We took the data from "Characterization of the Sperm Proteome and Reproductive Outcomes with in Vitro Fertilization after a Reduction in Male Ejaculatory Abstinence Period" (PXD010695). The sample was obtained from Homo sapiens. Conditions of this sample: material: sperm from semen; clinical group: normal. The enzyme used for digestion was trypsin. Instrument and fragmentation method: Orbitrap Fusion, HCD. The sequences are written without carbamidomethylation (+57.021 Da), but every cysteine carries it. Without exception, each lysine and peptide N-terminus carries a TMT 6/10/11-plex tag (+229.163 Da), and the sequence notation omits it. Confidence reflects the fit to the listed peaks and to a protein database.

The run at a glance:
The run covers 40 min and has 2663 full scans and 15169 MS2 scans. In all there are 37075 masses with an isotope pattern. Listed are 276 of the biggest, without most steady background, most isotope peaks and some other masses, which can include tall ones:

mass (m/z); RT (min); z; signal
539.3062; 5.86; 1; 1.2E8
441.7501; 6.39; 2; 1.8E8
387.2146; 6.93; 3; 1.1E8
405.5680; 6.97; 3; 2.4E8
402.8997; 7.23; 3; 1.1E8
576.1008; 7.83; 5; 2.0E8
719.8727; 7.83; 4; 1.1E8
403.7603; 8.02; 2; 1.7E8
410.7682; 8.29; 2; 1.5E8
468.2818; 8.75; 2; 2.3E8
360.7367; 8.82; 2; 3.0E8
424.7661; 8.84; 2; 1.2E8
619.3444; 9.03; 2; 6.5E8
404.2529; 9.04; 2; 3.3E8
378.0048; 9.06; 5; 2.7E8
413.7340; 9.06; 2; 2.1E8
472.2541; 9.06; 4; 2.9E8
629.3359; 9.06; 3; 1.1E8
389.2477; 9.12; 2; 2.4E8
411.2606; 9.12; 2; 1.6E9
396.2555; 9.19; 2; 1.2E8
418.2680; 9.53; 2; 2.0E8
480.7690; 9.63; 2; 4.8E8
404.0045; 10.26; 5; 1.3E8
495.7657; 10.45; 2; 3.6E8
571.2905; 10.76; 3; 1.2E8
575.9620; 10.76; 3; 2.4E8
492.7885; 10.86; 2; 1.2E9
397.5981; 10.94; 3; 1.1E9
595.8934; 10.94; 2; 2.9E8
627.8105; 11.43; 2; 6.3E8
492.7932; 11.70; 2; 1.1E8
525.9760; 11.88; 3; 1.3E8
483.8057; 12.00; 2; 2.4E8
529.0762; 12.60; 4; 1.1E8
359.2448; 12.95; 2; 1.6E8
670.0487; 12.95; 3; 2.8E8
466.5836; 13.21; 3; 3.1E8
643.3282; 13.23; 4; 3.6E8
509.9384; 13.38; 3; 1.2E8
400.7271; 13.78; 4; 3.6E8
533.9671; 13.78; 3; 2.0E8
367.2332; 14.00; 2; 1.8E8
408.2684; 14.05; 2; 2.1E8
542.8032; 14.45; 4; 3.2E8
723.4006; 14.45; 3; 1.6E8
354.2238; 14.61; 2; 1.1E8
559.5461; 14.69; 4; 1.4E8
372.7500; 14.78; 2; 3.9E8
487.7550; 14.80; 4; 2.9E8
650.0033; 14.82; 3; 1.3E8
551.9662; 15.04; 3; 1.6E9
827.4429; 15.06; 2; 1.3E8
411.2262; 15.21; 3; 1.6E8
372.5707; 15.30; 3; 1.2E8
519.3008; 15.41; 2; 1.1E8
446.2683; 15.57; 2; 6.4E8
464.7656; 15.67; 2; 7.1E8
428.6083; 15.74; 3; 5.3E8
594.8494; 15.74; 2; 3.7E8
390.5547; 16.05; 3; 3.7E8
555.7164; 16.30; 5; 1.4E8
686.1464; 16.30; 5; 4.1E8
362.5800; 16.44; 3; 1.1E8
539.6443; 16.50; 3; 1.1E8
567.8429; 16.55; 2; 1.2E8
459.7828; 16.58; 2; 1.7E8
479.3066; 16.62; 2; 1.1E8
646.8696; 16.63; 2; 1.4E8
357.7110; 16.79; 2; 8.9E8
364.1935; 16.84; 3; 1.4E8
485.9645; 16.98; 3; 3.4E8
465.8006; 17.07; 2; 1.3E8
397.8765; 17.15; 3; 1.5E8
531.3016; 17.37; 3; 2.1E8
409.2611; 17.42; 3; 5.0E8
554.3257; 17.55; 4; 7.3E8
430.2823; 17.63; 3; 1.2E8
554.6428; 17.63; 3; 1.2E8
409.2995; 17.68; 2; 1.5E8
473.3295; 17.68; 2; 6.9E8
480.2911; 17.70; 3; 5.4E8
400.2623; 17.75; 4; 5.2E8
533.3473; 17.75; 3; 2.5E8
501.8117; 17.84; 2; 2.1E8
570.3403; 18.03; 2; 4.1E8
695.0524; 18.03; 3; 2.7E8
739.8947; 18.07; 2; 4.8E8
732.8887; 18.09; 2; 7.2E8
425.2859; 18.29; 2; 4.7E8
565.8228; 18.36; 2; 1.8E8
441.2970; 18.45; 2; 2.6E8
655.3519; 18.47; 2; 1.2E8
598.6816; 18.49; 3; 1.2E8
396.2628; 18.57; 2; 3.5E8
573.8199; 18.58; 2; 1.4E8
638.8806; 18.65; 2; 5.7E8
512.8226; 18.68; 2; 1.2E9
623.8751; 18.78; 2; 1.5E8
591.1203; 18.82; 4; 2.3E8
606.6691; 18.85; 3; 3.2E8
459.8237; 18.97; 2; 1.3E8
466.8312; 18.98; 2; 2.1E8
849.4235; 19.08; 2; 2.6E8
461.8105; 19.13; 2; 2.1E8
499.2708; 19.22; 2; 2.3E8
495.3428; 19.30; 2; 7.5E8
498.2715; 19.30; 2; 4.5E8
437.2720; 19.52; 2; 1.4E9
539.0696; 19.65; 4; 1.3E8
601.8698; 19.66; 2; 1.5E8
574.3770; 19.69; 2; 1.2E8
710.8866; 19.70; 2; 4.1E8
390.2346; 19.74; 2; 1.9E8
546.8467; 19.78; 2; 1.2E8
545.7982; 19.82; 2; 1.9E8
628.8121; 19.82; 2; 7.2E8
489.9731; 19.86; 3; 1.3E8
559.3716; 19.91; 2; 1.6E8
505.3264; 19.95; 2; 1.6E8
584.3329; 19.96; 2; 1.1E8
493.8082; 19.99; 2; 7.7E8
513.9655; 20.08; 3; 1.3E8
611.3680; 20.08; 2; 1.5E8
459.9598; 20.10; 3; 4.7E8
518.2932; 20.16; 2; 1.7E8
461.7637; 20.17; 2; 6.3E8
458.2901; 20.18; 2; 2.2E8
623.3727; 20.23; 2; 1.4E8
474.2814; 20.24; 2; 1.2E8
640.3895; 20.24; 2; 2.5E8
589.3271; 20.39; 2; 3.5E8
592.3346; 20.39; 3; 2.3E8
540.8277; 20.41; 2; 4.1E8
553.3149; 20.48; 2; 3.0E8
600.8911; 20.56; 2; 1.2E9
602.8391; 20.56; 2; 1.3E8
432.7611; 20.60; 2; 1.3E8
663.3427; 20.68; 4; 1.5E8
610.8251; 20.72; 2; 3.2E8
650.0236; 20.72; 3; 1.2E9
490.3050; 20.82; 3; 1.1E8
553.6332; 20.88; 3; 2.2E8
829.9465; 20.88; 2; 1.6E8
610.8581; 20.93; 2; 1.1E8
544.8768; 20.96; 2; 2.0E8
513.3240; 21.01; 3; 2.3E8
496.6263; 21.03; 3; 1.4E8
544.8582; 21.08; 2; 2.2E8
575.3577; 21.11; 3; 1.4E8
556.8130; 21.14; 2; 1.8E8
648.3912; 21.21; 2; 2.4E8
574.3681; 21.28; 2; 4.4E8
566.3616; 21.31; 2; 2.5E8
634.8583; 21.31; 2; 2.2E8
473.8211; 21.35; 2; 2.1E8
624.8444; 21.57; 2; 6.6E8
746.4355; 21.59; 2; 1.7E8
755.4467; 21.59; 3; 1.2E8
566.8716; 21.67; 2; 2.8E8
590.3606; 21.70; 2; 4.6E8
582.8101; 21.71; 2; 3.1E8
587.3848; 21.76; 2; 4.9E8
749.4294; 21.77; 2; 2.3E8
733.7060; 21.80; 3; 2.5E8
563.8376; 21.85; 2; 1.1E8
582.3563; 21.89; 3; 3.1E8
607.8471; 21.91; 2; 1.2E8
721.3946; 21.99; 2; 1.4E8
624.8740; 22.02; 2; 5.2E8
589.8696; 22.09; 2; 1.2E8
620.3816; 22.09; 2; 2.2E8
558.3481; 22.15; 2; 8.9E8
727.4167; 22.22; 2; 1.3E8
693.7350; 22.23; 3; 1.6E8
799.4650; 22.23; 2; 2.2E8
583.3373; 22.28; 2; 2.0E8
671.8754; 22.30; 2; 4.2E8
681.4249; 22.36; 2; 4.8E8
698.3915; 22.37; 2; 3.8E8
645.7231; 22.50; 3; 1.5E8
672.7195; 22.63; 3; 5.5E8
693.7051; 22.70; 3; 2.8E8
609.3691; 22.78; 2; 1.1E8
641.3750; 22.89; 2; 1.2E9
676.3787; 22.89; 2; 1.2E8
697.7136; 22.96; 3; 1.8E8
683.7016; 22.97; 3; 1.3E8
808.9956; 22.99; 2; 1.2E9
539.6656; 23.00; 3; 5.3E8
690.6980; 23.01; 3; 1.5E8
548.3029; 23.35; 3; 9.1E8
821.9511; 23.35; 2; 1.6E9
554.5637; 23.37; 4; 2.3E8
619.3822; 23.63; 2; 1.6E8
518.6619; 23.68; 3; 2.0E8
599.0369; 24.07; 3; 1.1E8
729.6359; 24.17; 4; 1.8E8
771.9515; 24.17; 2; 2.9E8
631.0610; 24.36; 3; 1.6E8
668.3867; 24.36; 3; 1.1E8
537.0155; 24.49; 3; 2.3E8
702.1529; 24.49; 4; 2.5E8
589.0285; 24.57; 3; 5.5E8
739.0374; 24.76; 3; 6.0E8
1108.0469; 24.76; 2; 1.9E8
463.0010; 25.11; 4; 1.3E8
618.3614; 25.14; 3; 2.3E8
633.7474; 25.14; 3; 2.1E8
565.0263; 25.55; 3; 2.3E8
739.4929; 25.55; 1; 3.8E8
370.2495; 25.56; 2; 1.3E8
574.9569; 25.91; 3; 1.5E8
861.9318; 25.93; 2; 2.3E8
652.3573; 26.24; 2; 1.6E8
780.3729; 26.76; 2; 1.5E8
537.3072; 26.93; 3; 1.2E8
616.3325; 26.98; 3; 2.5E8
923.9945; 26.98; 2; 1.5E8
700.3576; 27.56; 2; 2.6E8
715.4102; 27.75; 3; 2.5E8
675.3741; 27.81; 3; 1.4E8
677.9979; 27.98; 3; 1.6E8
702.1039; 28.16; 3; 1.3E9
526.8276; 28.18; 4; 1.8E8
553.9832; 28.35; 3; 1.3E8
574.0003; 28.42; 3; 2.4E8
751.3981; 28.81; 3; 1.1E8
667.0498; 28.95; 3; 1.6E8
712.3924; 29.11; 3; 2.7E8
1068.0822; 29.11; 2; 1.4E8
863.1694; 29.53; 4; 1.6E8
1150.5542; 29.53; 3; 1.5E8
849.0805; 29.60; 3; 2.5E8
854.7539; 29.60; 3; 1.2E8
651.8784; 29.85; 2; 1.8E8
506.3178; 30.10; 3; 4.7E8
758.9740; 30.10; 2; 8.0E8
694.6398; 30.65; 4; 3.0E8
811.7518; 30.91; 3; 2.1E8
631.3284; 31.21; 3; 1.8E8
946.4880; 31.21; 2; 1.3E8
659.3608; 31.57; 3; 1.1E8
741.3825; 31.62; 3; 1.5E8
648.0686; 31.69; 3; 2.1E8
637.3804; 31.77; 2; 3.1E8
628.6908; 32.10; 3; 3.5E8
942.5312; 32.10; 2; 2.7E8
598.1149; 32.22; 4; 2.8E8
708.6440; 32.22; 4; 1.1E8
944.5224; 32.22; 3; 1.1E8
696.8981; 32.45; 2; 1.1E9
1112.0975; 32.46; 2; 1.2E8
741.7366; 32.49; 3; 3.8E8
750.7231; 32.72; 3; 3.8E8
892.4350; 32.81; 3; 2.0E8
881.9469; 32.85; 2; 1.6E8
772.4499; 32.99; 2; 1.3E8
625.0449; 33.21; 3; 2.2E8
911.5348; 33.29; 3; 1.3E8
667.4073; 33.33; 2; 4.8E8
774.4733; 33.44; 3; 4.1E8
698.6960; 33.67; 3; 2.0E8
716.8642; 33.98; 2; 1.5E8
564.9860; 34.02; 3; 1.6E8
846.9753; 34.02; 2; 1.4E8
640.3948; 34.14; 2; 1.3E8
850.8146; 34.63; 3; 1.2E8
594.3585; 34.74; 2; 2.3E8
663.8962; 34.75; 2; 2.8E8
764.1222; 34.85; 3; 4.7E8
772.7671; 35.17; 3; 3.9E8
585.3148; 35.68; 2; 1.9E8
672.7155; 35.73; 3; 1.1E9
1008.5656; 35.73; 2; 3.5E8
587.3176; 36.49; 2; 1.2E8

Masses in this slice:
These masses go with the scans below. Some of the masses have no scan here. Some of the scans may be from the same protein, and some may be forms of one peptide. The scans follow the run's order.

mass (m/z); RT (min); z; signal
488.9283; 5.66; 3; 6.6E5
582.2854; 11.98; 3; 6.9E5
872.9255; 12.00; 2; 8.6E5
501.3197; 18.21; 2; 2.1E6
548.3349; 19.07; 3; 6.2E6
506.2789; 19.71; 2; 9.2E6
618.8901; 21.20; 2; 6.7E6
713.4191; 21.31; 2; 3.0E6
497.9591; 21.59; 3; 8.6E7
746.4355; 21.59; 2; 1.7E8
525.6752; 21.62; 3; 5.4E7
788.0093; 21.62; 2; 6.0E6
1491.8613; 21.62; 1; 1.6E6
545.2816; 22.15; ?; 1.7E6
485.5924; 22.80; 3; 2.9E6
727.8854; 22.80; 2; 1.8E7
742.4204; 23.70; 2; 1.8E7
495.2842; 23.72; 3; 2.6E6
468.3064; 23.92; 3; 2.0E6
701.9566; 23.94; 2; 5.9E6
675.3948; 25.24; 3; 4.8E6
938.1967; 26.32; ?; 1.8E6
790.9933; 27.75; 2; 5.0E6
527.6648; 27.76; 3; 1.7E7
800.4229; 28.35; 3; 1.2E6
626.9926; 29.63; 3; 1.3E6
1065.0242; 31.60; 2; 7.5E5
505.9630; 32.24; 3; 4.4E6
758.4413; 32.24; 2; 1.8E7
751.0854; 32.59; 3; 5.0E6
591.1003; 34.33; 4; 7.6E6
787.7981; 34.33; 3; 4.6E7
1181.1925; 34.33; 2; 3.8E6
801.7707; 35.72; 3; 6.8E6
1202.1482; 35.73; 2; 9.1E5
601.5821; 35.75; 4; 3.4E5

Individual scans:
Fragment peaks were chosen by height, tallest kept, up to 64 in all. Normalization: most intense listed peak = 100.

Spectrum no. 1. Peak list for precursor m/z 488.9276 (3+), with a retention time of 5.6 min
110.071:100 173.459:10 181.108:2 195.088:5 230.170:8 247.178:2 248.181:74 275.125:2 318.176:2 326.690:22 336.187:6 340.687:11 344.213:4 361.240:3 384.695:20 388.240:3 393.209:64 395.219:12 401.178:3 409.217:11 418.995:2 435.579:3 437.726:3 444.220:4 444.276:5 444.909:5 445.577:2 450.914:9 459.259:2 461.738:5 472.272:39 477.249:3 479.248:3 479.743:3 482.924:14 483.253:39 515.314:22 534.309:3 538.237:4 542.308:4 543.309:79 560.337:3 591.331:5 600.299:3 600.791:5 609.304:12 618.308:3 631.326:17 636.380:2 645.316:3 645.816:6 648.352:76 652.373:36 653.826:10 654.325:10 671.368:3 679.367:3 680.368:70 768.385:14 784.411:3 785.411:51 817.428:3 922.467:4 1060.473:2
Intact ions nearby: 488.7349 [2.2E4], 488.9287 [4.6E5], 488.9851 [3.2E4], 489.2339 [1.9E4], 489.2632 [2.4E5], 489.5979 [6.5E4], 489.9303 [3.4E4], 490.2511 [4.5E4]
Peak annotations: no ion series assigned
Top candidate: no reliable match

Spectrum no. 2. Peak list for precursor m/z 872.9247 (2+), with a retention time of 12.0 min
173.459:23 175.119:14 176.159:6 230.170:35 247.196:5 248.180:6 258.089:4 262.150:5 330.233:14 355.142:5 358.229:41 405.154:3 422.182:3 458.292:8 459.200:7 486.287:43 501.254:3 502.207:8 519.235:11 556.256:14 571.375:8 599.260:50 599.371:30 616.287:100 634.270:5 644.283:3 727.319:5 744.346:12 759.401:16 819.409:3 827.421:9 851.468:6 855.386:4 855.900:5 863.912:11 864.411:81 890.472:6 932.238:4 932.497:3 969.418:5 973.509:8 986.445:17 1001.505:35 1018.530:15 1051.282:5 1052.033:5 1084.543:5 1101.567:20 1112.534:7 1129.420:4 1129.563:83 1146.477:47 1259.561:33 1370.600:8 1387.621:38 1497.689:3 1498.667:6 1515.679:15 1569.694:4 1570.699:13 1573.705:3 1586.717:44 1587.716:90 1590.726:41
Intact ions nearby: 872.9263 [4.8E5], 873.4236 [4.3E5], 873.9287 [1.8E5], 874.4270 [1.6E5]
Peak annotations: 616.287 -> y5, 1129.563 -> b7, 864.411 -> p-NH3++, 599.260 -> y5-NH3, 1146.477 -> y9, 486.287 -> b2, 358.229 -> b1, 1387.621 -> y11, 230.170 -> whole tag, 1001.505 -> b6, 1259.561 -> y10, 599.371 -> b3, 1101.567 -> a7, 986.445 -> y8, 759.401 -> b4, 175.119 -> y1, 330.233 -> a1, 744.346 -> y6, 519.235 -> y4, 863.912 -> p-H2O++, 1370.600 -> y11-NH3, 571.375 -> a3, 502.207 -> y4-NH3, 973.509 -> a6, 458.292 -> a2, 1112.534 -> b7-NH3, 727.319 -> y6-NH3, 969.418 -> y8-NH3, 262.150 -> y2, 355.142 -> PPC internal, 258.089 -> PC internal, 422.182 -> y3, 405.154 -> y3-NH3
Top candidate: QQICNQQPPCSR
Match confidence: near certain

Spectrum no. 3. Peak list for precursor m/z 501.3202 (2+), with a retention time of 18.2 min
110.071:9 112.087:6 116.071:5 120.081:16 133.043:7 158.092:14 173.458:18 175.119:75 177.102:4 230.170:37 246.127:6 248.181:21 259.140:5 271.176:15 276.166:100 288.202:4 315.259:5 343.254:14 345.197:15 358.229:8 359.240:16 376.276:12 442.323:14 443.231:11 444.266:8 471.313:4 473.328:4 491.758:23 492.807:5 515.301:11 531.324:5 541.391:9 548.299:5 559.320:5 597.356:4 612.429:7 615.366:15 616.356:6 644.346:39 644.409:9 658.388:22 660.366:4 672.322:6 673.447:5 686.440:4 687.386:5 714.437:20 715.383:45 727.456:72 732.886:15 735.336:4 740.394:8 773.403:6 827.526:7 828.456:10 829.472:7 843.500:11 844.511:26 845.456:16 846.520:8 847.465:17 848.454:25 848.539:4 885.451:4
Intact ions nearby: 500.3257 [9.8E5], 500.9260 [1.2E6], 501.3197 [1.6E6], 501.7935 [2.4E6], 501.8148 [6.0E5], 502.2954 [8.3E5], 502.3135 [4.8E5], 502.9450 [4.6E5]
Peak annotations: 175.119 -> y1, 230.170 -> whole tag, 714.437 -> b5, 615.366 -> b4, 271.176 -> y2-NH3, 158.092 -> y1-NH3, 644.409 -> y6, 358.229 -> b1, 827.526 -> b6, 112.087 -> imm. R-NH3, 531.324 -> y5, 492.807 -> p-NH3++, 288.202 -> y2, 471.313 -> b2, 597.356 -> b4-H2O, 686.440 -> a5
Top candidate: QIGSVIR
Match confidence: very likely
Looks chimeric with: LVVADTR/2 at m/z 501.81, with 276.166 -> y2, 442.323 -> b2, 541.391 -> b3, 612.429 -> b4, 660.366 -> y6, 727.456 -> b5

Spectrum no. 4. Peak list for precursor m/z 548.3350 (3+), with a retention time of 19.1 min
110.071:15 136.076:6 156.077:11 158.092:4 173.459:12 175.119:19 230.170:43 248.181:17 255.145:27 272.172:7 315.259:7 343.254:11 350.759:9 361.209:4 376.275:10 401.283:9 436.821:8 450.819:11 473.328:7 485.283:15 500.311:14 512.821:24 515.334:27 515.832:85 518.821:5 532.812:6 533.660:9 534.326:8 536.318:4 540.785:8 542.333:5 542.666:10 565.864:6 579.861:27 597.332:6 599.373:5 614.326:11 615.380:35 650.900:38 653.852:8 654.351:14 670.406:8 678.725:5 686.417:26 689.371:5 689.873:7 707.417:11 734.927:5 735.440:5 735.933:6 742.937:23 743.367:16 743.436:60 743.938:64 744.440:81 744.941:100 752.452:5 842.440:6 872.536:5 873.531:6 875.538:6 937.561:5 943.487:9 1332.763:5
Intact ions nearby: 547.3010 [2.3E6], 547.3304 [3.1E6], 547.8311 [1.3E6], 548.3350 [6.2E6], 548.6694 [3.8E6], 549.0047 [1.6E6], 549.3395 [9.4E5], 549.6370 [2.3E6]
Peak annotations: 230.170 -> whole tag, 650.900 -> b8++, 615.380 -> b7++, 579.861 -> b6++, 255.145 -> y2-NH3, 515.334 -> b5++, 686.417 -> b9++, 175.119 -> y1, 743.367 -> y7, 485.283 -> y5, 614.326 -> y6, 450.819 -> b4++, 343.254 -> b1, 542.666 -> p-H2O+++ M+1, 943.487 -> y9, 350.759 -> b2++, 401.283 -> b3++, 315.259 -> a1, 272.172 -> y2, 842.440 -> y8, 542.333 -> p-H2O+++, 158.092 -> y1-NH3
Top candidate: LKTVEEAAAPR
Match confidence: near certain

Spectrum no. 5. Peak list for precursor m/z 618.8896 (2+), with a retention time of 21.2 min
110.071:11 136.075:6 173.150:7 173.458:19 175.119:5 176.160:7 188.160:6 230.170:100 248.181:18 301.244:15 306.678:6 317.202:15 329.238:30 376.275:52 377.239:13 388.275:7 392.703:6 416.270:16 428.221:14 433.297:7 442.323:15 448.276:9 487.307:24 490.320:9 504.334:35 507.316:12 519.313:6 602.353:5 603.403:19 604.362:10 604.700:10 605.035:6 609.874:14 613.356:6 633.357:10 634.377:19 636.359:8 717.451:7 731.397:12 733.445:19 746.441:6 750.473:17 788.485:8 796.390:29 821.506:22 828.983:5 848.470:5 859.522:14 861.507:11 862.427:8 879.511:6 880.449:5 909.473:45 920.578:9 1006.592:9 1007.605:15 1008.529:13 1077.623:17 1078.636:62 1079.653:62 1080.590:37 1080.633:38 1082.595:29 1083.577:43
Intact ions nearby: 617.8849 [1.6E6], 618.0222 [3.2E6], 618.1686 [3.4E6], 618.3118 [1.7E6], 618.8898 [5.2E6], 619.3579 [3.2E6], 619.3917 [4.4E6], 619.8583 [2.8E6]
Peak annotations: 230.170 -> whole tag, 376.275 -> y1, 504.334 -> y2, 487.307 -> b3, 821.506 -> y5, 603.403 -> y3, 634.377 -> b4, 733.445 -> b5, 750.473 -> y4, 416.270 -> b2, 317.202 -> b1, 861.507 -> b6, 920.578 -> y6, 388.275 -> a2
Top candidate: SVAFVQK
Match confidence: near certain
Looks chimeric with: FAANINK/2 at m/z 618.38, with 448.276 -> b2, 490.320 -> y2, 519.313 -> b3, 633.357 -> b4, 717.451 -> y4, 746.441 -> b5, 788.485 -> y5, 859.522 -> y6

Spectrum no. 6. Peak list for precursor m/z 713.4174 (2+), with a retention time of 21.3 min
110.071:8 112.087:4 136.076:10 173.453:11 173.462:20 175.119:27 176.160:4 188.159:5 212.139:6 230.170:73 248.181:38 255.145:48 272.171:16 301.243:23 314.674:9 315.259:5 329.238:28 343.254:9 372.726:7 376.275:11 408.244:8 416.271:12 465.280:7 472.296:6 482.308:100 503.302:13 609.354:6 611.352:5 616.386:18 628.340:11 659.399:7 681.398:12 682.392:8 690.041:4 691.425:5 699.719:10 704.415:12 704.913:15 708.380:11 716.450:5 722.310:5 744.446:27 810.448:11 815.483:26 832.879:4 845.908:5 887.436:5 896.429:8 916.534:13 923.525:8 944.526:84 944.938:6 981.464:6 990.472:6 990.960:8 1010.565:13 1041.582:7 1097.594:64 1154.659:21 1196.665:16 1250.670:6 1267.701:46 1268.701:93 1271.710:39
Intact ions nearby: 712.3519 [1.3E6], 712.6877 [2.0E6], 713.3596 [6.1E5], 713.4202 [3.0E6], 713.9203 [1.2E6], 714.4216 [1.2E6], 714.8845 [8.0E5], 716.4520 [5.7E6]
Peak annotations: 482.308 -> y4, 944.526 -> b7, 230.170 -> whole tag, 1097.594 -> y10, 255.145 -> y2-NH3, 329.238 -> b1, 744.446 -> b5, 175.119 -> y1, 815.483 -> b6, 301.243 -> a1, 1154.659 -> b9, 616.386 -> b4, 272.171 -> y2, 704.913 -> p-H2O++ M+1, 1010.565 -> y9, 503.302 -> b3, 916.534 -> a7, 416.271 -> b2, 704.415 -> p-H2O++, 810.448 -> y7, 682.392 -> y6, 923.525 -> y8, 1041.582 -> b8, 465.280 -> y4-NH3, 611.352 -> y5, 716.450 -> a5, 112.087 -> imm. R-NH3
Top candidate: VSSLQAEPLPR
Match confidence: near certain

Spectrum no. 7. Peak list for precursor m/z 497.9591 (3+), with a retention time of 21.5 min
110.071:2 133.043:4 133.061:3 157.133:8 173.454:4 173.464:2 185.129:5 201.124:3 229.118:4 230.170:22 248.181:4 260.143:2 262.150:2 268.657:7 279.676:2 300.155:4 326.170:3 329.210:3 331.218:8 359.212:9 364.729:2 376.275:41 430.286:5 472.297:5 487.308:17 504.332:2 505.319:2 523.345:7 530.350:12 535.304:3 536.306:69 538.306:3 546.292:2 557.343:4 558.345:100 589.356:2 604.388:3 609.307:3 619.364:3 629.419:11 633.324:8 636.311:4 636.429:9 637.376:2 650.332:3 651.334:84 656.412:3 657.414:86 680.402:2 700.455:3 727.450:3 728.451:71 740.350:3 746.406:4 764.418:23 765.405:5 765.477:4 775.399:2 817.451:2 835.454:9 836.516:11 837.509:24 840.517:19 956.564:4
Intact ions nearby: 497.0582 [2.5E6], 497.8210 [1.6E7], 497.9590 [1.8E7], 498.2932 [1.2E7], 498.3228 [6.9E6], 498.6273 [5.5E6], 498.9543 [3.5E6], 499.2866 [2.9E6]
Peak annotations: 558.345 -> b4, 657.414 -> b5, 651.334 -> y3, 728.451 -> b6, 536.306 -> y2, 376.275 -> y1, 764.418 -> y4, 230.170 -> whole tag, 487.308 -> b3, 530.350 -> a4, 629.419 -> a5, 835.454 -> y5, 633.324 -> y3-H2O, 157.133 -> AL-CO internal, 331.218 -> b1, 268.657 -> y2++, 430.286 -> b2, 185.129 -> AL internal, 133.043 -> imm. C(cam), 956.564 -> b8, 229.118 -> LD internal, 300.155 -> ALD internal, 746.406 -> y4-H2O, 326.170 -> y3++, 700.455 -> a6, 201.124 -> LD-CO internal, 260.143 -> y2-NH3++, 817.451 -> y5-H2O
Top candidate: TVGAVALDCK
Match confidence: near certain

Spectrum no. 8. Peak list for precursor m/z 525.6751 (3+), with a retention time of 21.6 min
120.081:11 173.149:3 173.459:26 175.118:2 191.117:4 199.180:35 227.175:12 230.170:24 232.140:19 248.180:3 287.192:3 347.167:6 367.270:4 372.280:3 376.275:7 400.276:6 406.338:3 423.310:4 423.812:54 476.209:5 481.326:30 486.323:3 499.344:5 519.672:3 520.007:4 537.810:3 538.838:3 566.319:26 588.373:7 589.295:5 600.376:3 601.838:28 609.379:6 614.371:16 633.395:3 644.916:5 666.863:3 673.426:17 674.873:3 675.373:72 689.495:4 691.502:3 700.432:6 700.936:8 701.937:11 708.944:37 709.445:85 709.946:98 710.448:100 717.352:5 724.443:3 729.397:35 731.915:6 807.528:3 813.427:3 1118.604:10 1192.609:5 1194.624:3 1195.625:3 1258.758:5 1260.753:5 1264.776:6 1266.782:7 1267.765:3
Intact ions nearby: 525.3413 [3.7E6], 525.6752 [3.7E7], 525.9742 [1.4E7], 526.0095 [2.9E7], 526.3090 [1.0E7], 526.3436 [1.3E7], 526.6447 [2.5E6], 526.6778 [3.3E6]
Peak annotations: 423.812 -> y3++, 729.397 -> b5, 481.326 -> y4++, 230.170 -> whole tag, 614.371 -> b4, 588.373 -> y6++, 376.275 -> y1, 400.276 -> b2, 499.344 -> b3, 644.916 -> y7++, 520.007 -> p-H2O+++ M+1, 367.270 -> y2++, 287.192 -> b1, 372.280 -> a2, 600.376 -> b7++, 519.672 -> p-H2O+++, 538.838 -> y5++
Top candidate: GLVDDIKK
Match confidence: near certain

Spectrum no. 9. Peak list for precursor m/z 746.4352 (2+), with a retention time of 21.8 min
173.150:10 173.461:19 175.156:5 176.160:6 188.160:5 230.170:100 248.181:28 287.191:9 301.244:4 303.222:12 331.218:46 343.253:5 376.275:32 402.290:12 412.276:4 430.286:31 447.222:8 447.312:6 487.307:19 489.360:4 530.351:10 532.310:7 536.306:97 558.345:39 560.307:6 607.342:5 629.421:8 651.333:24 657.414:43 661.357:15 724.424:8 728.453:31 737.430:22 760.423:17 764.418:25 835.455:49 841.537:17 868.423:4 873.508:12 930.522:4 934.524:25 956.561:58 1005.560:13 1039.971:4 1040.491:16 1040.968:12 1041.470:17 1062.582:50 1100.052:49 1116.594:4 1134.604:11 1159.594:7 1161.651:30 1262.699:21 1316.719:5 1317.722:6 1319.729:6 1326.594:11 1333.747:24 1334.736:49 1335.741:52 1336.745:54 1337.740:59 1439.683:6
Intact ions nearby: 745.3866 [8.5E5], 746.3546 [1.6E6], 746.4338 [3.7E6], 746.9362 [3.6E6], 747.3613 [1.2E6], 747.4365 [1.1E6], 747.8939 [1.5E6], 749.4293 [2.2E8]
The same neutral mass as scan 7, in a different charge state and at about the same time. Recurring here: scan 7's b5, b6, b8, y1, y2, y3, y4 and y5.
Peak annotations: 230.170 -> whole tag, 536.306 -> y2, 956.561 -> b8, 1062.582 -> y8, 835.455 -> y5, 331.218 -> b1, 657.414 -> b5, 558.345 -> b4, 376.275 -> y1, 430.286 -> b2, 728.453 -> b6, 1161.651 -> y9, 764.418 -> y4, 934.524 -> y6, 651.333 -> y3, 737.430 -> p-H2O++, 487.307 -> b3, 841.537 -> b7, 1005.560 -> y7, 402.290 -> a2, 303.222 -> a1, 530.351 -> a4, 629.421 -> a5, 412.276 -> b2-H2O, 1116.594 -> b9
Top candidate: TVGAVALDCK
Match confidence: near certain

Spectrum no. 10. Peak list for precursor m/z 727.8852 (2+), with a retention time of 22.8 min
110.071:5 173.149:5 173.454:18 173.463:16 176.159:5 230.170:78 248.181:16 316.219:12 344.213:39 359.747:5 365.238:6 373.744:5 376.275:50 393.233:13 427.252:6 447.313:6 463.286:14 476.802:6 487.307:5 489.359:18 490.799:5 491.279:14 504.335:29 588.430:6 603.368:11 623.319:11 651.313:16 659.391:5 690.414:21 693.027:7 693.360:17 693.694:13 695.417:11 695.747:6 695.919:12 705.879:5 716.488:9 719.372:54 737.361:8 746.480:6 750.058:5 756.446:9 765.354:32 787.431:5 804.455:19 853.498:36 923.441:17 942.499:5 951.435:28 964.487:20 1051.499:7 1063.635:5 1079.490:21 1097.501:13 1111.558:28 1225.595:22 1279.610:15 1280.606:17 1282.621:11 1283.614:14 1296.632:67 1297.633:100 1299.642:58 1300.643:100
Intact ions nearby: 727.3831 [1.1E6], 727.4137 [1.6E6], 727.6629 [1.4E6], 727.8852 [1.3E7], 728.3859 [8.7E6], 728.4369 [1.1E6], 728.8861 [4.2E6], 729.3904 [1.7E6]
Peak annotations: 230.170 -> whole tag, 719.372 -> p-NH3++, 376.275 -> y1, 344.213 -> b1, 765.354 -> b4, 504.335 -> y2, 1111.558 -> y6, 951.435 -> b5, 690.414 -> y3, 1079.490 -> b6, 964.487 -> y5, 804.455 -> y4, 923.441 -> a5, 651.313 -> b3, 463.286 -> a2, 491.279 -> b2, 316.219 -> a1, 623.319 -> a3, 737.361 -> a4, 1051.499 -> a6, 787.431 -> y4-NH3, 487.307 -> y2-NH3
Top candidate: NFCNWQK
Match confidence: near certain

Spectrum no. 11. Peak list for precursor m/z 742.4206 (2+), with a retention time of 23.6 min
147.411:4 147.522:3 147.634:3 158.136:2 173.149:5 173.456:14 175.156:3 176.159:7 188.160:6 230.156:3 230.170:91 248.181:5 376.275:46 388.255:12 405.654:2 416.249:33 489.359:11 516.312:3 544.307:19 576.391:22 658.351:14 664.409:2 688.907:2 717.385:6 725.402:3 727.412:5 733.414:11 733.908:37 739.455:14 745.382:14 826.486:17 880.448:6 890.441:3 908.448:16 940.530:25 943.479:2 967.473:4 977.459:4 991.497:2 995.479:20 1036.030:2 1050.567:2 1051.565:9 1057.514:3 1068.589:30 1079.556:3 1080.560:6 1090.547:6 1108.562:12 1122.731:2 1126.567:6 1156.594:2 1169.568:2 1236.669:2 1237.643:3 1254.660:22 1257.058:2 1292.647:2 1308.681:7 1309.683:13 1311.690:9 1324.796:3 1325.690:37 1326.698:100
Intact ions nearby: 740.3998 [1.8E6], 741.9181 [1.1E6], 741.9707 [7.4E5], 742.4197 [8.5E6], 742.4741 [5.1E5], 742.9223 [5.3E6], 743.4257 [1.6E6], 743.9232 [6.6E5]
Peak annotations: 230.170 -> whole tag, 376.275 -> y1, 733.908 -> p-NH3++, 416.249 -> b1, 1068.589 -> y7, 940.530 -> y6, 576.391 -> y3, 995.479 -> b6, 544.307 -> b2, 826.486 -> y5, 908.448 -> b5, 745.382 -> b4, 739.455 -> y4, 658.351 -> b3, 388.255 -> a1, 1108.562 -> b7, 489.359 -> y2, 733.414 -> p-H2O++, 1051.565 -> y7-NH3, 717.385 -> a4, 1090.547 -> b7-H2O, 1080.560 -> a7, 880.448 -> a5, 977.459 -> b6-H2O, 516.312 -> a2, 890.441 -> b5-H2O
Top candidate: WQNSYSIK
Match confidence: near certain

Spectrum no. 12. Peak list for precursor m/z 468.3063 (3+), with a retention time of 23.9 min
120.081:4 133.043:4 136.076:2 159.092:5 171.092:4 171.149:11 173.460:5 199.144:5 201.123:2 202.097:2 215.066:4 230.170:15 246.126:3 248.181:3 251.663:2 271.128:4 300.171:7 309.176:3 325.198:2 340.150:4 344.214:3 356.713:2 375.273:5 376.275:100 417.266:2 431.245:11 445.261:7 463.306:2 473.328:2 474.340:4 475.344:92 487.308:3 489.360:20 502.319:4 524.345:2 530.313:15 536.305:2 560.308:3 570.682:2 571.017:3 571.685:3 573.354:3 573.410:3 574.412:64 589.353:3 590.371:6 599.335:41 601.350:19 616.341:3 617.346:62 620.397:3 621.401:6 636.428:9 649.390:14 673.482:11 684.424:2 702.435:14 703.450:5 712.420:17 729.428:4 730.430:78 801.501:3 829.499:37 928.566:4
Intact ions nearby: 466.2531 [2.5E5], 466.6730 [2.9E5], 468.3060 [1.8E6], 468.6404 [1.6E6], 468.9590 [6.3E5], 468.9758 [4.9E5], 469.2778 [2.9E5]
Peak annotations: 376.275 -> y1, 475.344 -> y2, 730.430 -> b5, 574.412 -> y3, 617.346 -> b4, 599.335 -> b4-H2O, 829.499 -> b6, 712.420 -> b5-H2O, 230.170 -> whole tag, 530.313 -> b3, 702.435 -> a5, 431.245 -> b2, 673.482 -> y4, 171.149 -> VV-CO internal, 199.144 -> VV internal, 928.566 -> b7, 502.319 -> a3, 801.501 -> a6, 589.353 -> a4, 344.214 -> b1, 201.123 -> SL internal
Top candidate: NSVSLVVVK
Match confidence: near certain

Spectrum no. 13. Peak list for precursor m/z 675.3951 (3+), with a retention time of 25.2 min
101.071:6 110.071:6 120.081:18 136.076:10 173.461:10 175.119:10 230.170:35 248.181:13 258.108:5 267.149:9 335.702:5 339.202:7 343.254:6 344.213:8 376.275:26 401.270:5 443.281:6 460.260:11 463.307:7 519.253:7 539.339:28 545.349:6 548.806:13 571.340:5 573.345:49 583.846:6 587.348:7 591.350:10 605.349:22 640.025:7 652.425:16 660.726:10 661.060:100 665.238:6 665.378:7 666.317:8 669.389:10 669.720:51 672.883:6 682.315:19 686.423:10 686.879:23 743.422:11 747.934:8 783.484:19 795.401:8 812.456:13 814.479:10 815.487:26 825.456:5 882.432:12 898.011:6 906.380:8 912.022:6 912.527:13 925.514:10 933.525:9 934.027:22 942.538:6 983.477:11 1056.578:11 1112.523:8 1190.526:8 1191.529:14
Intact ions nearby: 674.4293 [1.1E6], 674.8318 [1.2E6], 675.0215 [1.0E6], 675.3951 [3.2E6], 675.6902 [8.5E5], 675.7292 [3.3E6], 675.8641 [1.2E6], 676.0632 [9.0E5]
Peak annotations: no ion series assigned
Top candidate: no peptide assigned

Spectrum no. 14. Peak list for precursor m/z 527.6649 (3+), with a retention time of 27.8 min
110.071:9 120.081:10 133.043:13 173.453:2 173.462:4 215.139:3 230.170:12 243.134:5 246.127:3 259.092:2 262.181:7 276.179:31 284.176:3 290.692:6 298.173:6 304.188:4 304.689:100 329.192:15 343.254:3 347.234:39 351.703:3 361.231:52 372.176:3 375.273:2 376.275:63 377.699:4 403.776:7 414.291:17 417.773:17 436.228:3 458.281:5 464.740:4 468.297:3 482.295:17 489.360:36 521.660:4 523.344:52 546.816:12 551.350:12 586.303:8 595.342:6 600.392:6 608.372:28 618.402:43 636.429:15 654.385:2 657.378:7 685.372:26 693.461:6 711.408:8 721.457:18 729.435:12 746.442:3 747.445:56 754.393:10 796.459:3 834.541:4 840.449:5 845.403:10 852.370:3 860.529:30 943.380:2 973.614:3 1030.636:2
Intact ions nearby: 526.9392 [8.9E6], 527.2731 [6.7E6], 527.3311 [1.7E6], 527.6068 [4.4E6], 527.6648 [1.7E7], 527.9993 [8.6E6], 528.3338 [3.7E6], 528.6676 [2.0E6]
Peak annotations: 304.689 -> b4++, 376.275 -> y1, 747.445 -> y4, 361.231 -> b5++, 618.402 -> y3, 489.360 -> y2, 276.179 -> b3++, 860.529 -> y5, 608.372 -> b4, 721.457 -> b5, 417.773 -> b6++, 482.295 -> b7++, 414.291 -> b2, 729.435 -> y4-H2O, 551.350 -> b3, 230.170 -> whole tag, 546.816 -> b8++, 110.071 -> imm. H, 600.392 -> y3-H2O, 693.461 -> a5, 243.134 -> LE internal, 521.660 -> p-H2O+++, 834.541 -> b6, 215.139 -> LE-CO internal, 343.254 -> b1, 973.614 -> y6, 372.176 -> LEE internal, 1030.636 -> y7, 259.092 -> EE internal
Top candidate: LAHGLLEELK
Match confidence: near certain

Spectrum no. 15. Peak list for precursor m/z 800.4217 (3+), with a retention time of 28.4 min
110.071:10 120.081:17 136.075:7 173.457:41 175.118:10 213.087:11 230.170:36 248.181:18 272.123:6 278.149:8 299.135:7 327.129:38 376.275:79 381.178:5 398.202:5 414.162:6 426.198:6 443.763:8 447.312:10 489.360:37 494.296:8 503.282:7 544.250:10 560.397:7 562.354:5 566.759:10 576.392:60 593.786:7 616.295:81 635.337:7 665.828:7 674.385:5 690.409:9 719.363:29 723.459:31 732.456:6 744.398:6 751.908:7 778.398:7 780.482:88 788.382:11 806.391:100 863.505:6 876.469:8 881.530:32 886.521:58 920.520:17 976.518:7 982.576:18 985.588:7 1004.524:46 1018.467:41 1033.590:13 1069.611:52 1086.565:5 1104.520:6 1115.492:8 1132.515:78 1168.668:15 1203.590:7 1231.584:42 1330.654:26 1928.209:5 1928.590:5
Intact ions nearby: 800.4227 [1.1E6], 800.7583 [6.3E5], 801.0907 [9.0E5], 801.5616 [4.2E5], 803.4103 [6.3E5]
Peak annotations: 806.391 -> b5, 780.482 -> y5, 376.275 -> y1, 1132.515 -> b8, 576.392 -> y3, 1069.611 -> y8, 1231.584 -> b9, 1018.467 -> b7, 327.129 -> PDN internal, 489.360 -> y2, 230.170 -> whole tag, 881.530 -> y6, 723.459 -> y4, 719.363 -> b4, 1330.654 -> b10, 982.576 -> y7, 120.081 -> imm. F, 1168.668 -> y9, 788.382 -> b5-H2O, 213.087 -> PD internal, 1115.492 -> b8-NH3, 1203.590 -> a9, 778.398 -> a5, 503.282 -> b2, 414.162 -> SPDN internal, 426.198 -> PDNV internal, 1104.520 -> a8
Top candidate: LCSESPDNVVSTTGFSIK
Match confidence: near certain

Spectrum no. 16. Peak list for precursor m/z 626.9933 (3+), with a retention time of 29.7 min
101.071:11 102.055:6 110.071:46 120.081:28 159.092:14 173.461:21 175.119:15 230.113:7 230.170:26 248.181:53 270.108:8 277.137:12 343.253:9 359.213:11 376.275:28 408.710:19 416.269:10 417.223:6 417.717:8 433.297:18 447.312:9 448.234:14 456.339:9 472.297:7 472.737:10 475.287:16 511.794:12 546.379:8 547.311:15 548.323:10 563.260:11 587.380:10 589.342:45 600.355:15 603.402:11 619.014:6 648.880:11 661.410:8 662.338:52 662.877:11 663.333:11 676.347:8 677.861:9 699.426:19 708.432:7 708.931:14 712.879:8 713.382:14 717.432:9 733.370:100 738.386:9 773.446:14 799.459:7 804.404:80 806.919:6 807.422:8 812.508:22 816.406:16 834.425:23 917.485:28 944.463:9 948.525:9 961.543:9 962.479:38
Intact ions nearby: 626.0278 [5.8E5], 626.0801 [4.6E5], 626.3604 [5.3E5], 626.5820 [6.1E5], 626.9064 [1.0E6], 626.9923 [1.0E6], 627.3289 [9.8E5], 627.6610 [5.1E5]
Peak annotations: 733.370 -> b5, 804.404 -> y7, 662.338 -> b4, 962.479 -> b7, 917.485 -> y8, 230.170 -> whole tag, 834.425 -> b6, 816.406 -> b6-H2O, 547.311 -> b3, 175.119 -> y1, 448.234 -> y3, 563.260 -> y4, 101.071 -> imm. Q, 416.269 -> b2, 944.463 -> b7-H2O, 676.347 -> y5
Top candidate: SVMDATQIAGLN(+0.98)CLR
Match confidence: near certain

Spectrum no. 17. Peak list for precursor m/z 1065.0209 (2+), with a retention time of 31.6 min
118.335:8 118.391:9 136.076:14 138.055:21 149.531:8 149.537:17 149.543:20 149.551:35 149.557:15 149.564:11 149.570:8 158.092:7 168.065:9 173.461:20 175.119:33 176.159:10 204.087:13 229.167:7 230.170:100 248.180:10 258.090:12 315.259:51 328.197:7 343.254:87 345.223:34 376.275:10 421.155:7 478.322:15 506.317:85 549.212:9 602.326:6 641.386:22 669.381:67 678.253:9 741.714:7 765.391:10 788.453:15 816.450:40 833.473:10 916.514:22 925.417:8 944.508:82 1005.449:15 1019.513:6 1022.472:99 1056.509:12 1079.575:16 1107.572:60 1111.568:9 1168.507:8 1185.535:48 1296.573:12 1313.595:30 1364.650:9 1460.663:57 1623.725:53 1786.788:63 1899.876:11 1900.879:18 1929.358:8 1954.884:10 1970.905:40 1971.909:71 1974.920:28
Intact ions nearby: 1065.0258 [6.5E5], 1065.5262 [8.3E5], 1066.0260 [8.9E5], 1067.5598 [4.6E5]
Peak annotations: 230.170 -> whole tag, 1022.472 -> y8, 343.254 -> b1, 506.317 -> b2, 944.508 -> b5, 669.381 -> b3, 1786.788 -> y13, 1107.572 -> b6, 1460.663 -> y11, 1623.725 -> y12, 315.259 -> a1, 1185.535 -> y9, 816.450 -> b4, 345.223 -> y3, 175.119 -> y1, 1313.595 -> y10, 641.386 -> a3, 916.514 -> a5, 1079.575 -> a6, 478.322 -> a2, 1005.449 -> y8-NH3, 788.453 -> a4, 136.076 -> imm. Y, 1056.509 -> p-NH3++, 258.090 -> PC internal, 1296.573 -> y10-NH3, 765.391 -> y6, 549.212 -> QYPC internal, 1364.650 -> b8, 678.253 -> PCYQE internal, 1168.507 -> y9-NH3, 925.417 -> y7, 328.197 -> y3-NH3, 158.092 -> y1-NH3, 421.155 -> YPC internal, 602.326 -> y5
Top candidate: LYYFQYPCYQEGLR
Match confidence: near certain

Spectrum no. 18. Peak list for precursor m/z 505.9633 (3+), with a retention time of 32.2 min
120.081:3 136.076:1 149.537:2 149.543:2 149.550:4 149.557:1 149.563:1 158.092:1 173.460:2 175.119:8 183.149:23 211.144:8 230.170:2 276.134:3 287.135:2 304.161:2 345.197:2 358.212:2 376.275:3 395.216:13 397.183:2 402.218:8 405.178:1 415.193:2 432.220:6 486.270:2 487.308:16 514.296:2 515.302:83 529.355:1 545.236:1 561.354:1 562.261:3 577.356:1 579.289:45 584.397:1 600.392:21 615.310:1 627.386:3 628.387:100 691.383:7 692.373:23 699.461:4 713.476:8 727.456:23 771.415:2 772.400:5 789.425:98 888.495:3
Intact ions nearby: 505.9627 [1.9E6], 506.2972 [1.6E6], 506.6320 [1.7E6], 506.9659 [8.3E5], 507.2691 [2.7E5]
Peak annotations: 628.387 -> b4, 789.425 -> y6, 515.302 -> b3, 579.289 -> y4, 692.373 -> y5, 727.456 -> b5, 183.149 -> PI-CO internal, 600.392 -> a4, 487.308 -> a3, 395.216 -> y6++, 402.218 -> b2, 211.144 -> PI internal, 175.119 -> y1, 432.220 -> y3, 772.400 -> y6-NH3, 699.461 -> a5, 888.495 -> y7, 562.261 -> y4-NH3, 276.134 -> FQ internal, 120.081 -> imm. F, 415.193 -> y3-NH3, 230.170 -> whole tag, 287.135 -> y2-NH3, 345.197 -> b1, 486.270 -> PIFQ internal, 304.161 -> y2, 358.212 -> PIF internal, 771.415 -> y6-H2O, 405.178 -> FQE internal, 615.310 -> PIFQE internal, 158.092 -> y1-NH3
Top candidate: DGLIVPIFQER
Match confidence: near certain

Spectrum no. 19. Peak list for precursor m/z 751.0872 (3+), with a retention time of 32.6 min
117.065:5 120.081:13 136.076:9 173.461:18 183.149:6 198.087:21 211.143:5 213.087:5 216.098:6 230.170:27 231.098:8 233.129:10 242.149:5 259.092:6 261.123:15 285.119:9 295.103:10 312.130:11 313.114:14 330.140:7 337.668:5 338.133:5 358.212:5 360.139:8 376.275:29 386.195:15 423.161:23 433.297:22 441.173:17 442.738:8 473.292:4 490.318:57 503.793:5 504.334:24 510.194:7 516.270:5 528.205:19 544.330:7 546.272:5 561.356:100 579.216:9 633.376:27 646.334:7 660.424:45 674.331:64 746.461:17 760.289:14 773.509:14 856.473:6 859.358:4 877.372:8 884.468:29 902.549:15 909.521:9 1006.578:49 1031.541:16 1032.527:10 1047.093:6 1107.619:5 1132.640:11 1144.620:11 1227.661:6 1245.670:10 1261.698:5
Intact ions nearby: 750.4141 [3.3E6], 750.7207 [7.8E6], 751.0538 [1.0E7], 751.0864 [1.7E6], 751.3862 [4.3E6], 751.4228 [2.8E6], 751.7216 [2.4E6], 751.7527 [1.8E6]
Peak annotations: 674.331 -> b5, 1006.578 -> y7, 376.275 -> y1, 884.468 -> b7, 633.376 -> y4, 230.170 -> whole tag, 504.334 -> y3, 433.297 -> y2, 746.461 -> y5, 1031.541 -> b8, 120.081 -> imm. F, 1144.620 -> b9, 1245.670 -> b10, 136.076 -> imm. Y, 909.521 -> y6, 646.334 -> a5, 856.473 -> a7, 1227.661 -> b10-H2O, 1107.619 -> y8, 546.272 -> b4, 503.793 -> y7++, 358.212 -> PLF internal
Top candidate: GDSGQPLFLTPYIEAGK
Match confidence: near certain

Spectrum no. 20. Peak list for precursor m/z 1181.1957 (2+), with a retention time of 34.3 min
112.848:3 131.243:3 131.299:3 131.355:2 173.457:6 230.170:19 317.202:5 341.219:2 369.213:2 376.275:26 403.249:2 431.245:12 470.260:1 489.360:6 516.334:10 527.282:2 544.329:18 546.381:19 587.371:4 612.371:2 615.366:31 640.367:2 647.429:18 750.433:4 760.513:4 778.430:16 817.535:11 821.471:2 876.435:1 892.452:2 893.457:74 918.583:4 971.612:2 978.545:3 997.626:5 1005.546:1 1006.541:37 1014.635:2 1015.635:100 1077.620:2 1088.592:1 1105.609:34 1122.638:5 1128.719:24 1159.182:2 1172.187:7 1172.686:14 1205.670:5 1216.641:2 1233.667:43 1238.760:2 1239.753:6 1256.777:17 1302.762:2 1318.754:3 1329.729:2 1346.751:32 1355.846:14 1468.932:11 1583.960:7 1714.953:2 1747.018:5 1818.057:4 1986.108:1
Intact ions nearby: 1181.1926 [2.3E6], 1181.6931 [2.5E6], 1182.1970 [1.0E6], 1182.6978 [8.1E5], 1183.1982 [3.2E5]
Peak annotations: 1015.635 -> y8, 893.457 -> b6, 1233.667 -> b9, 1006.541 -> b7, 1105.609 -> b8, 1346.751 -> b10, 615.366 -> b4, 376.275 -> y1, 1128.719 -> y9, 546.381 -> y3, 230.170 -> whole tag, 544.329 -> b3, 647.429 -> y4, 1256.777 -> y10, 778.430 -> b5, 1355.846 -> y11, 1172.686 -> p-NH3++, 431.245 -> b2, 1468.932 -> y12, 817.535 -> y6, 516.334 -> a3, 1583.960 -> y13, 1172.187 -> p-H2O++, 1239.753 -> y10-NH3, 489.360 -> y2, 1205.670 -> a9, 1747.018 -> y14, 997.626 -> y8-H2O, 317.202 -> b1, 918.583 -> y7, 587.371 -> a4, 750.433 -> a5, 1818.057 -> y15, 760.513 -> y5, 1318.754 -> a10, 978.545 -> a7, 1329.729 -> b10-NH3, 341.219 -> IVQ internal, 1077.620 -> a8, 403.249 -> a2, 1216.641 -> b9-NH3, 1714.953 -> b14, 1238.760 -> y10-H2O, 369.213 -> LPTG internal, 527.282 -> PTGLTG internal, 1986.108 -> b17, 1088.592 -> b8-NH3, 876.435 -> b6-NH3, 470.260 -> PTGLT internal
Top candidate: SNLAYDIVQLPTGLTGIK
Match confidence: near certain

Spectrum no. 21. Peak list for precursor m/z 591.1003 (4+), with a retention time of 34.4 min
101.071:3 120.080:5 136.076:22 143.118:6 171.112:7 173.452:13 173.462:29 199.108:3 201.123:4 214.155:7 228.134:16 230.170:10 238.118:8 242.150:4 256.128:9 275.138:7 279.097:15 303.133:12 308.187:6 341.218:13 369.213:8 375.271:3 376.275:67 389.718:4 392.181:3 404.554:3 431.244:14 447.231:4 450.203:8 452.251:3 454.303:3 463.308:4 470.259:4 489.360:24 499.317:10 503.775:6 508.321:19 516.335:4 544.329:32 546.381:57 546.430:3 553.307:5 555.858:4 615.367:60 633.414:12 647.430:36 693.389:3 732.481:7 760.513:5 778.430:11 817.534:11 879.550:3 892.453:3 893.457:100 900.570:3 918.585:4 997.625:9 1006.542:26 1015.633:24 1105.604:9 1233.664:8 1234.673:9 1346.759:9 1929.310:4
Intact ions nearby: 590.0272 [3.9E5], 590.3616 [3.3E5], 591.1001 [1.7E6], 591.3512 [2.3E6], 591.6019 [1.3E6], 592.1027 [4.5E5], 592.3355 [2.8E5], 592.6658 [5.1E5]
The same neutral mass as scan 20, in a different charge state and at about the same time. The peaks in common include that scan's y1, y2, y3, y4, y5, y6, y7 and y8.
Peak annotations: 893.457 -> b6, 376.275 -> y1, 615.367 -> b4, 546.381 -> y3, 647.430 -> y4, 544.329 -> b3, 1006.542 -> b7, 489.360 -> y2, 1015.633 -> y8, 136.076 -> imm. Y, 508.321 -> y8++, 228.134 -> NL internal, 279.097 -> YD internal, 431.244 -> b2, 341.218 -> IVQ internal, 817.534 -> y6, 778.430 -> b5, 499.317 -> y8-H2O++, 230.170 -> whole tag, 1346.759 -> b10, 256.128 -> PTG internal, 997.625 -> y8-H2O, 1234.673 -> b9 M+1, 1105.604 -> b8, 1233.664 -> b9, 369.213 -> LPTG internal, 238.118 -> PTG-H2O internal, 214.155 -> QL-CO internal, 171.112 -> GL internal, 143.118 -> GL-CO internal, 760.513 -> y5, 516.335 -> a3, 470.259 -> PTGLT internal, 555.858 -> y9-H2O++, 918.585 -> y7, 242.150 -> QL internal, 101.071 -> imm. Q, 454.303 -> IVQL internal, 199.108 -> PT internal, 392.181 -> YDI internal, 900.570 -> y7-H2O
Top candidate: SNLAYDIVQLPTGLTGIK
Match confidence: near certain

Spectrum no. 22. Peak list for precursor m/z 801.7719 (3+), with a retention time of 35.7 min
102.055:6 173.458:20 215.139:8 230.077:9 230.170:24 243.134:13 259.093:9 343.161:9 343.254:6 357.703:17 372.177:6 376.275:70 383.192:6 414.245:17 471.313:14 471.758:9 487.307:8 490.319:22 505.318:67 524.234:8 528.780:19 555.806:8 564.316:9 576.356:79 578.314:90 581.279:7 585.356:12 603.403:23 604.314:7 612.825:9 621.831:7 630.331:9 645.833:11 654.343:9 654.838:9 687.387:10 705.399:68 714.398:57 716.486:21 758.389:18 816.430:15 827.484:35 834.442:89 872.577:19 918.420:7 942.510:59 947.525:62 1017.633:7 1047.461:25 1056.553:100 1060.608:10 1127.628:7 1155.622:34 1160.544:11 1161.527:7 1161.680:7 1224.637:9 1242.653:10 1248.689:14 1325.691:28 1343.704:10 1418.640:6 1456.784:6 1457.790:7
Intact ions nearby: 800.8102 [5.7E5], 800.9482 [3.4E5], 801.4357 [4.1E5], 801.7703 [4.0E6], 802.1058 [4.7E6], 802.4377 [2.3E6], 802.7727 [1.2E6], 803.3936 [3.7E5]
Peak annotations: 1056.553 -> b7, 834.442 -> y5, 576.356 -> y3, 376.275 -> y1, 705.399 -> y4, 505.318 -> y2, 947.525 -> y6, 942.510 -> b6, 714.398 -> b4, 827.484 -> b5, 1155.622 -> b8, 1325.691 -> b10-H2O, 230.170 -> whole tag, 816.430 -> y5-H2O, 1248.689 -> y9, 471.313 -> b2, 243.134 -> EL internal, 585.356 -> b3, 1060.608 -> y7, 1343.704 -> b10, 687.387 -> y4-H2O, 1242.653 -> b9, 230.077 -> DN internal, 343.161 -> LDN internal, 259.093 -> EE internal, 1224.637 -> b9-H2O, 215.139 -> TL internal, 487.307 -> y2-H2O, 1457.790 -> b11 M+1, 1127.628 -> a8, 372.177 -> LEE internal, 102.055 -> imm. E, 343.254 -> b1, 1456.784 -> b11
Top candidate: LQNELDNVSTLLEEAEK
Match confidence: near certain

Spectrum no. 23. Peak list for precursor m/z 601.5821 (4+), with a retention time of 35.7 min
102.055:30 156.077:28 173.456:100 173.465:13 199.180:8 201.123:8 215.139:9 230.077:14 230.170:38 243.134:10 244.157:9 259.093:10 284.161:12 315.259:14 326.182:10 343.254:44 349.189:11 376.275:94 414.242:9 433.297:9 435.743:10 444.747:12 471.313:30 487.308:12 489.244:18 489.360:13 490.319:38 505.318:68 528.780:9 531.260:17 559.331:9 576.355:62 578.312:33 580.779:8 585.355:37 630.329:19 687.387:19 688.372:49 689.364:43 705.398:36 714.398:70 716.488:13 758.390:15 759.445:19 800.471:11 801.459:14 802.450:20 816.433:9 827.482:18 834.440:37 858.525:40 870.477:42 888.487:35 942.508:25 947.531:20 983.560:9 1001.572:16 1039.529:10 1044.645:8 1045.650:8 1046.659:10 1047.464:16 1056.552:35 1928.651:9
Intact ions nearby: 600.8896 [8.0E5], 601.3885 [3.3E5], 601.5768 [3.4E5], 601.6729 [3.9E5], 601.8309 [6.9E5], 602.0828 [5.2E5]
The same neutral mass as scan 22, in a different charge state and at about the same time. Shared peaks include scan 22's b6, b7, y1, y2, y3, y4, y5 and y6.
Peak annotations: 376.275 -> y1, 714.398 -> b4, 505.318 -> y2, 576.355 -> y3, 688.372 -> y4-NH3, 343.254 -> b1, 230.170 -> whole tag, 834.440 -> y5, 585.355 -> b3, 705.398 -> y4, 1056.552 -> b7, 102.055 -> imm. E, 471.313 -> b2, 942.508 -> b6, 947.531 -> y6, 687.387 -> y4-H2O, 827.482 -> b5, 230.077 -> DN internal, 315.259 -> a1, 487.308 -> y2-H2O, 259.093 -> EE internal, 243.134 -> EL internal, 1039.529 -> b7-NH3, 244.157 -> y2-H2O++, 559.331 -> y3-NH3, 816.433 -> y5-H2O, 215.139 -> TL internal
Top candidate: LQNELDNVSTLLEEAEK
Match confidence: near certain

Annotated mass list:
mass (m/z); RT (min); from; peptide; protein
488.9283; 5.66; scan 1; no label; -
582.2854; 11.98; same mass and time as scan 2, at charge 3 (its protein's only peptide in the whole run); QQICNQQPPCSR; ZC3HAV1 (rests on one peptide)
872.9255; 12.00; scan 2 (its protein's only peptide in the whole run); QQICNQQPPCSR; ZC3HAV1 (rests on one peptide)
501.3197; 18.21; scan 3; QIGSVIR; GCN1
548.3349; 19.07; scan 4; LKTVEEAAAPR; CAMK4
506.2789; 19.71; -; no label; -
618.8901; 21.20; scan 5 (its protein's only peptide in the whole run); SVAFVQK; AFMID (rests on one peptide)
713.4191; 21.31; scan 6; VSSLQAEPLPR; RAB3GAP2
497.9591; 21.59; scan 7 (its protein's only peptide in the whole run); TVGAVALDCK; ASRGL1 (rests on one peptide)
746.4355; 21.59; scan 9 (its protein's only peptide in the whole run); TVGAVALDCK; ASRGL1 (rests on one peptide)
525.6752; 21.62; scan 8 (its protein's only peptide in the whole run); GLVDDIKK; ACTRT2 (rests on one peptide)
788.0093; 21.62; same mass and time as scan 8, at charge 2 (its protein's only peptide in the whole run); GLVDDIKK; ACTRT2 (rests on one peptide)
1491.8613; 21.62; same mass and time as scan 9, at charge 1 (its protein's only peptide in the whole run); TVGAVALDCK; ASRGL1 (rests on one peptide)
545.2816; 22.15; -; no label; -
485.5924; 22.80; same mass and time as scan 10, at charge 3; NFCNWQK; ADAMTS1
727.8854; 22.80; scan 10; NFCNWQK; ADAMTS1
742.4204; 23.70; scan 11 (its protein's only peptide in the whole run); WQNSYSIK; UBE2V2 (or a close relative) (rests on one peptide)
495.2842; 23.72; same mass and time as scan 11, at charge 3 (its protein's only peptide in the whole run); WQNSYSIK; UBE2V2 (or a close relative) (rests on one peptide)
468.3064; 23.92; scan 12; NSVSLVVVK; ADAMTS1
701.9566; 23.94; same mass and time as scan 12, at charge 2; NSVSLVVVK; ADAMTS1
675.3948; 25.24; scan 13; no label; -
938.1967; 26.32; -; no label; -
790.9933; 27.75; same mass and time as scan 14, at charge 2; LAHGLLEELK; GCN1
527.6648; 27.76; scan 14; LAHGLLEELK; GCN1
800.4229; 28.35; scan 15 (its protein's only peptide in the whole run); LCSESPDNVVSTTGFSIK; ARL15 (rests on one peptide)
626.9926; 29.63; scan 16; SVMDATQIAGLN(+0.98)CLR; HSPA4
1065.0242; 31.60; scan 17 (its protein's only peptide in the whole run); LYYFQYPCYQEGLR; APOBEC3C (rests on one peptide)
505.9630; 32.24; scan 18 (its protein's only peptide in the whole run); DGLIVPIFQER; FUCA1 (rests on one peptide)
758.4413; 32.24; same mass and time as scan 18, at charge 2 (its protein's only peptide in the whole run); DGLIVPIFQER; FUCA1 (rests on one peptide)
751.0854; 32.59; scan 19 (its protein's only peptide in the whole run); GDSGQPLFLTPYIEAGK; CPVL (rests on one peptide)
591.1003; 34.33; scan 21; SNLAYDIVQLPTGLTGIK; HSPA4
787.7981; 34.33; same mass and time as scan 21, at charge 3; SNLAYDIVQLPTGLTGIK; HSPA4
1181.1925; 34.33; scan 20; SNLAYDIVQLPTGLTGIK; HSPA4
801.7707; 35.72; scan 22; LQNELDNVSTLLEEAEK; MYH10
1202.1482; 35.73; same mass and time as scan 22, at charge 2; LQNELDNVSTLLEEAEK; MYH10
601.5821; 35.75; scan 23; LQNELDNVSTLLEEAEK; MYH10

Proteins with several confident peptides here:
- Scans 3 and 14: 2 peptides of Stalled ribosome sensor GCN1 (GCN1, Q92616). These scans cover residues 600-609 and 1564-1570 of its 2671 residues.
- Scans 10 and 12: 2 peptides of A disintegrin and metalloproteinase with thrombospondin motifs 1 (ADAMTS1, Q9UHI8). These scans cover residues 300-308 and 331-337 of its 967 residues.
- Scans 16, 20 and 21: 2 peptides of Heat shock 70 kDa protein 4 (HSPA4, P34932). These scans cover residues 85-102 and 155-169 of its 840 residues.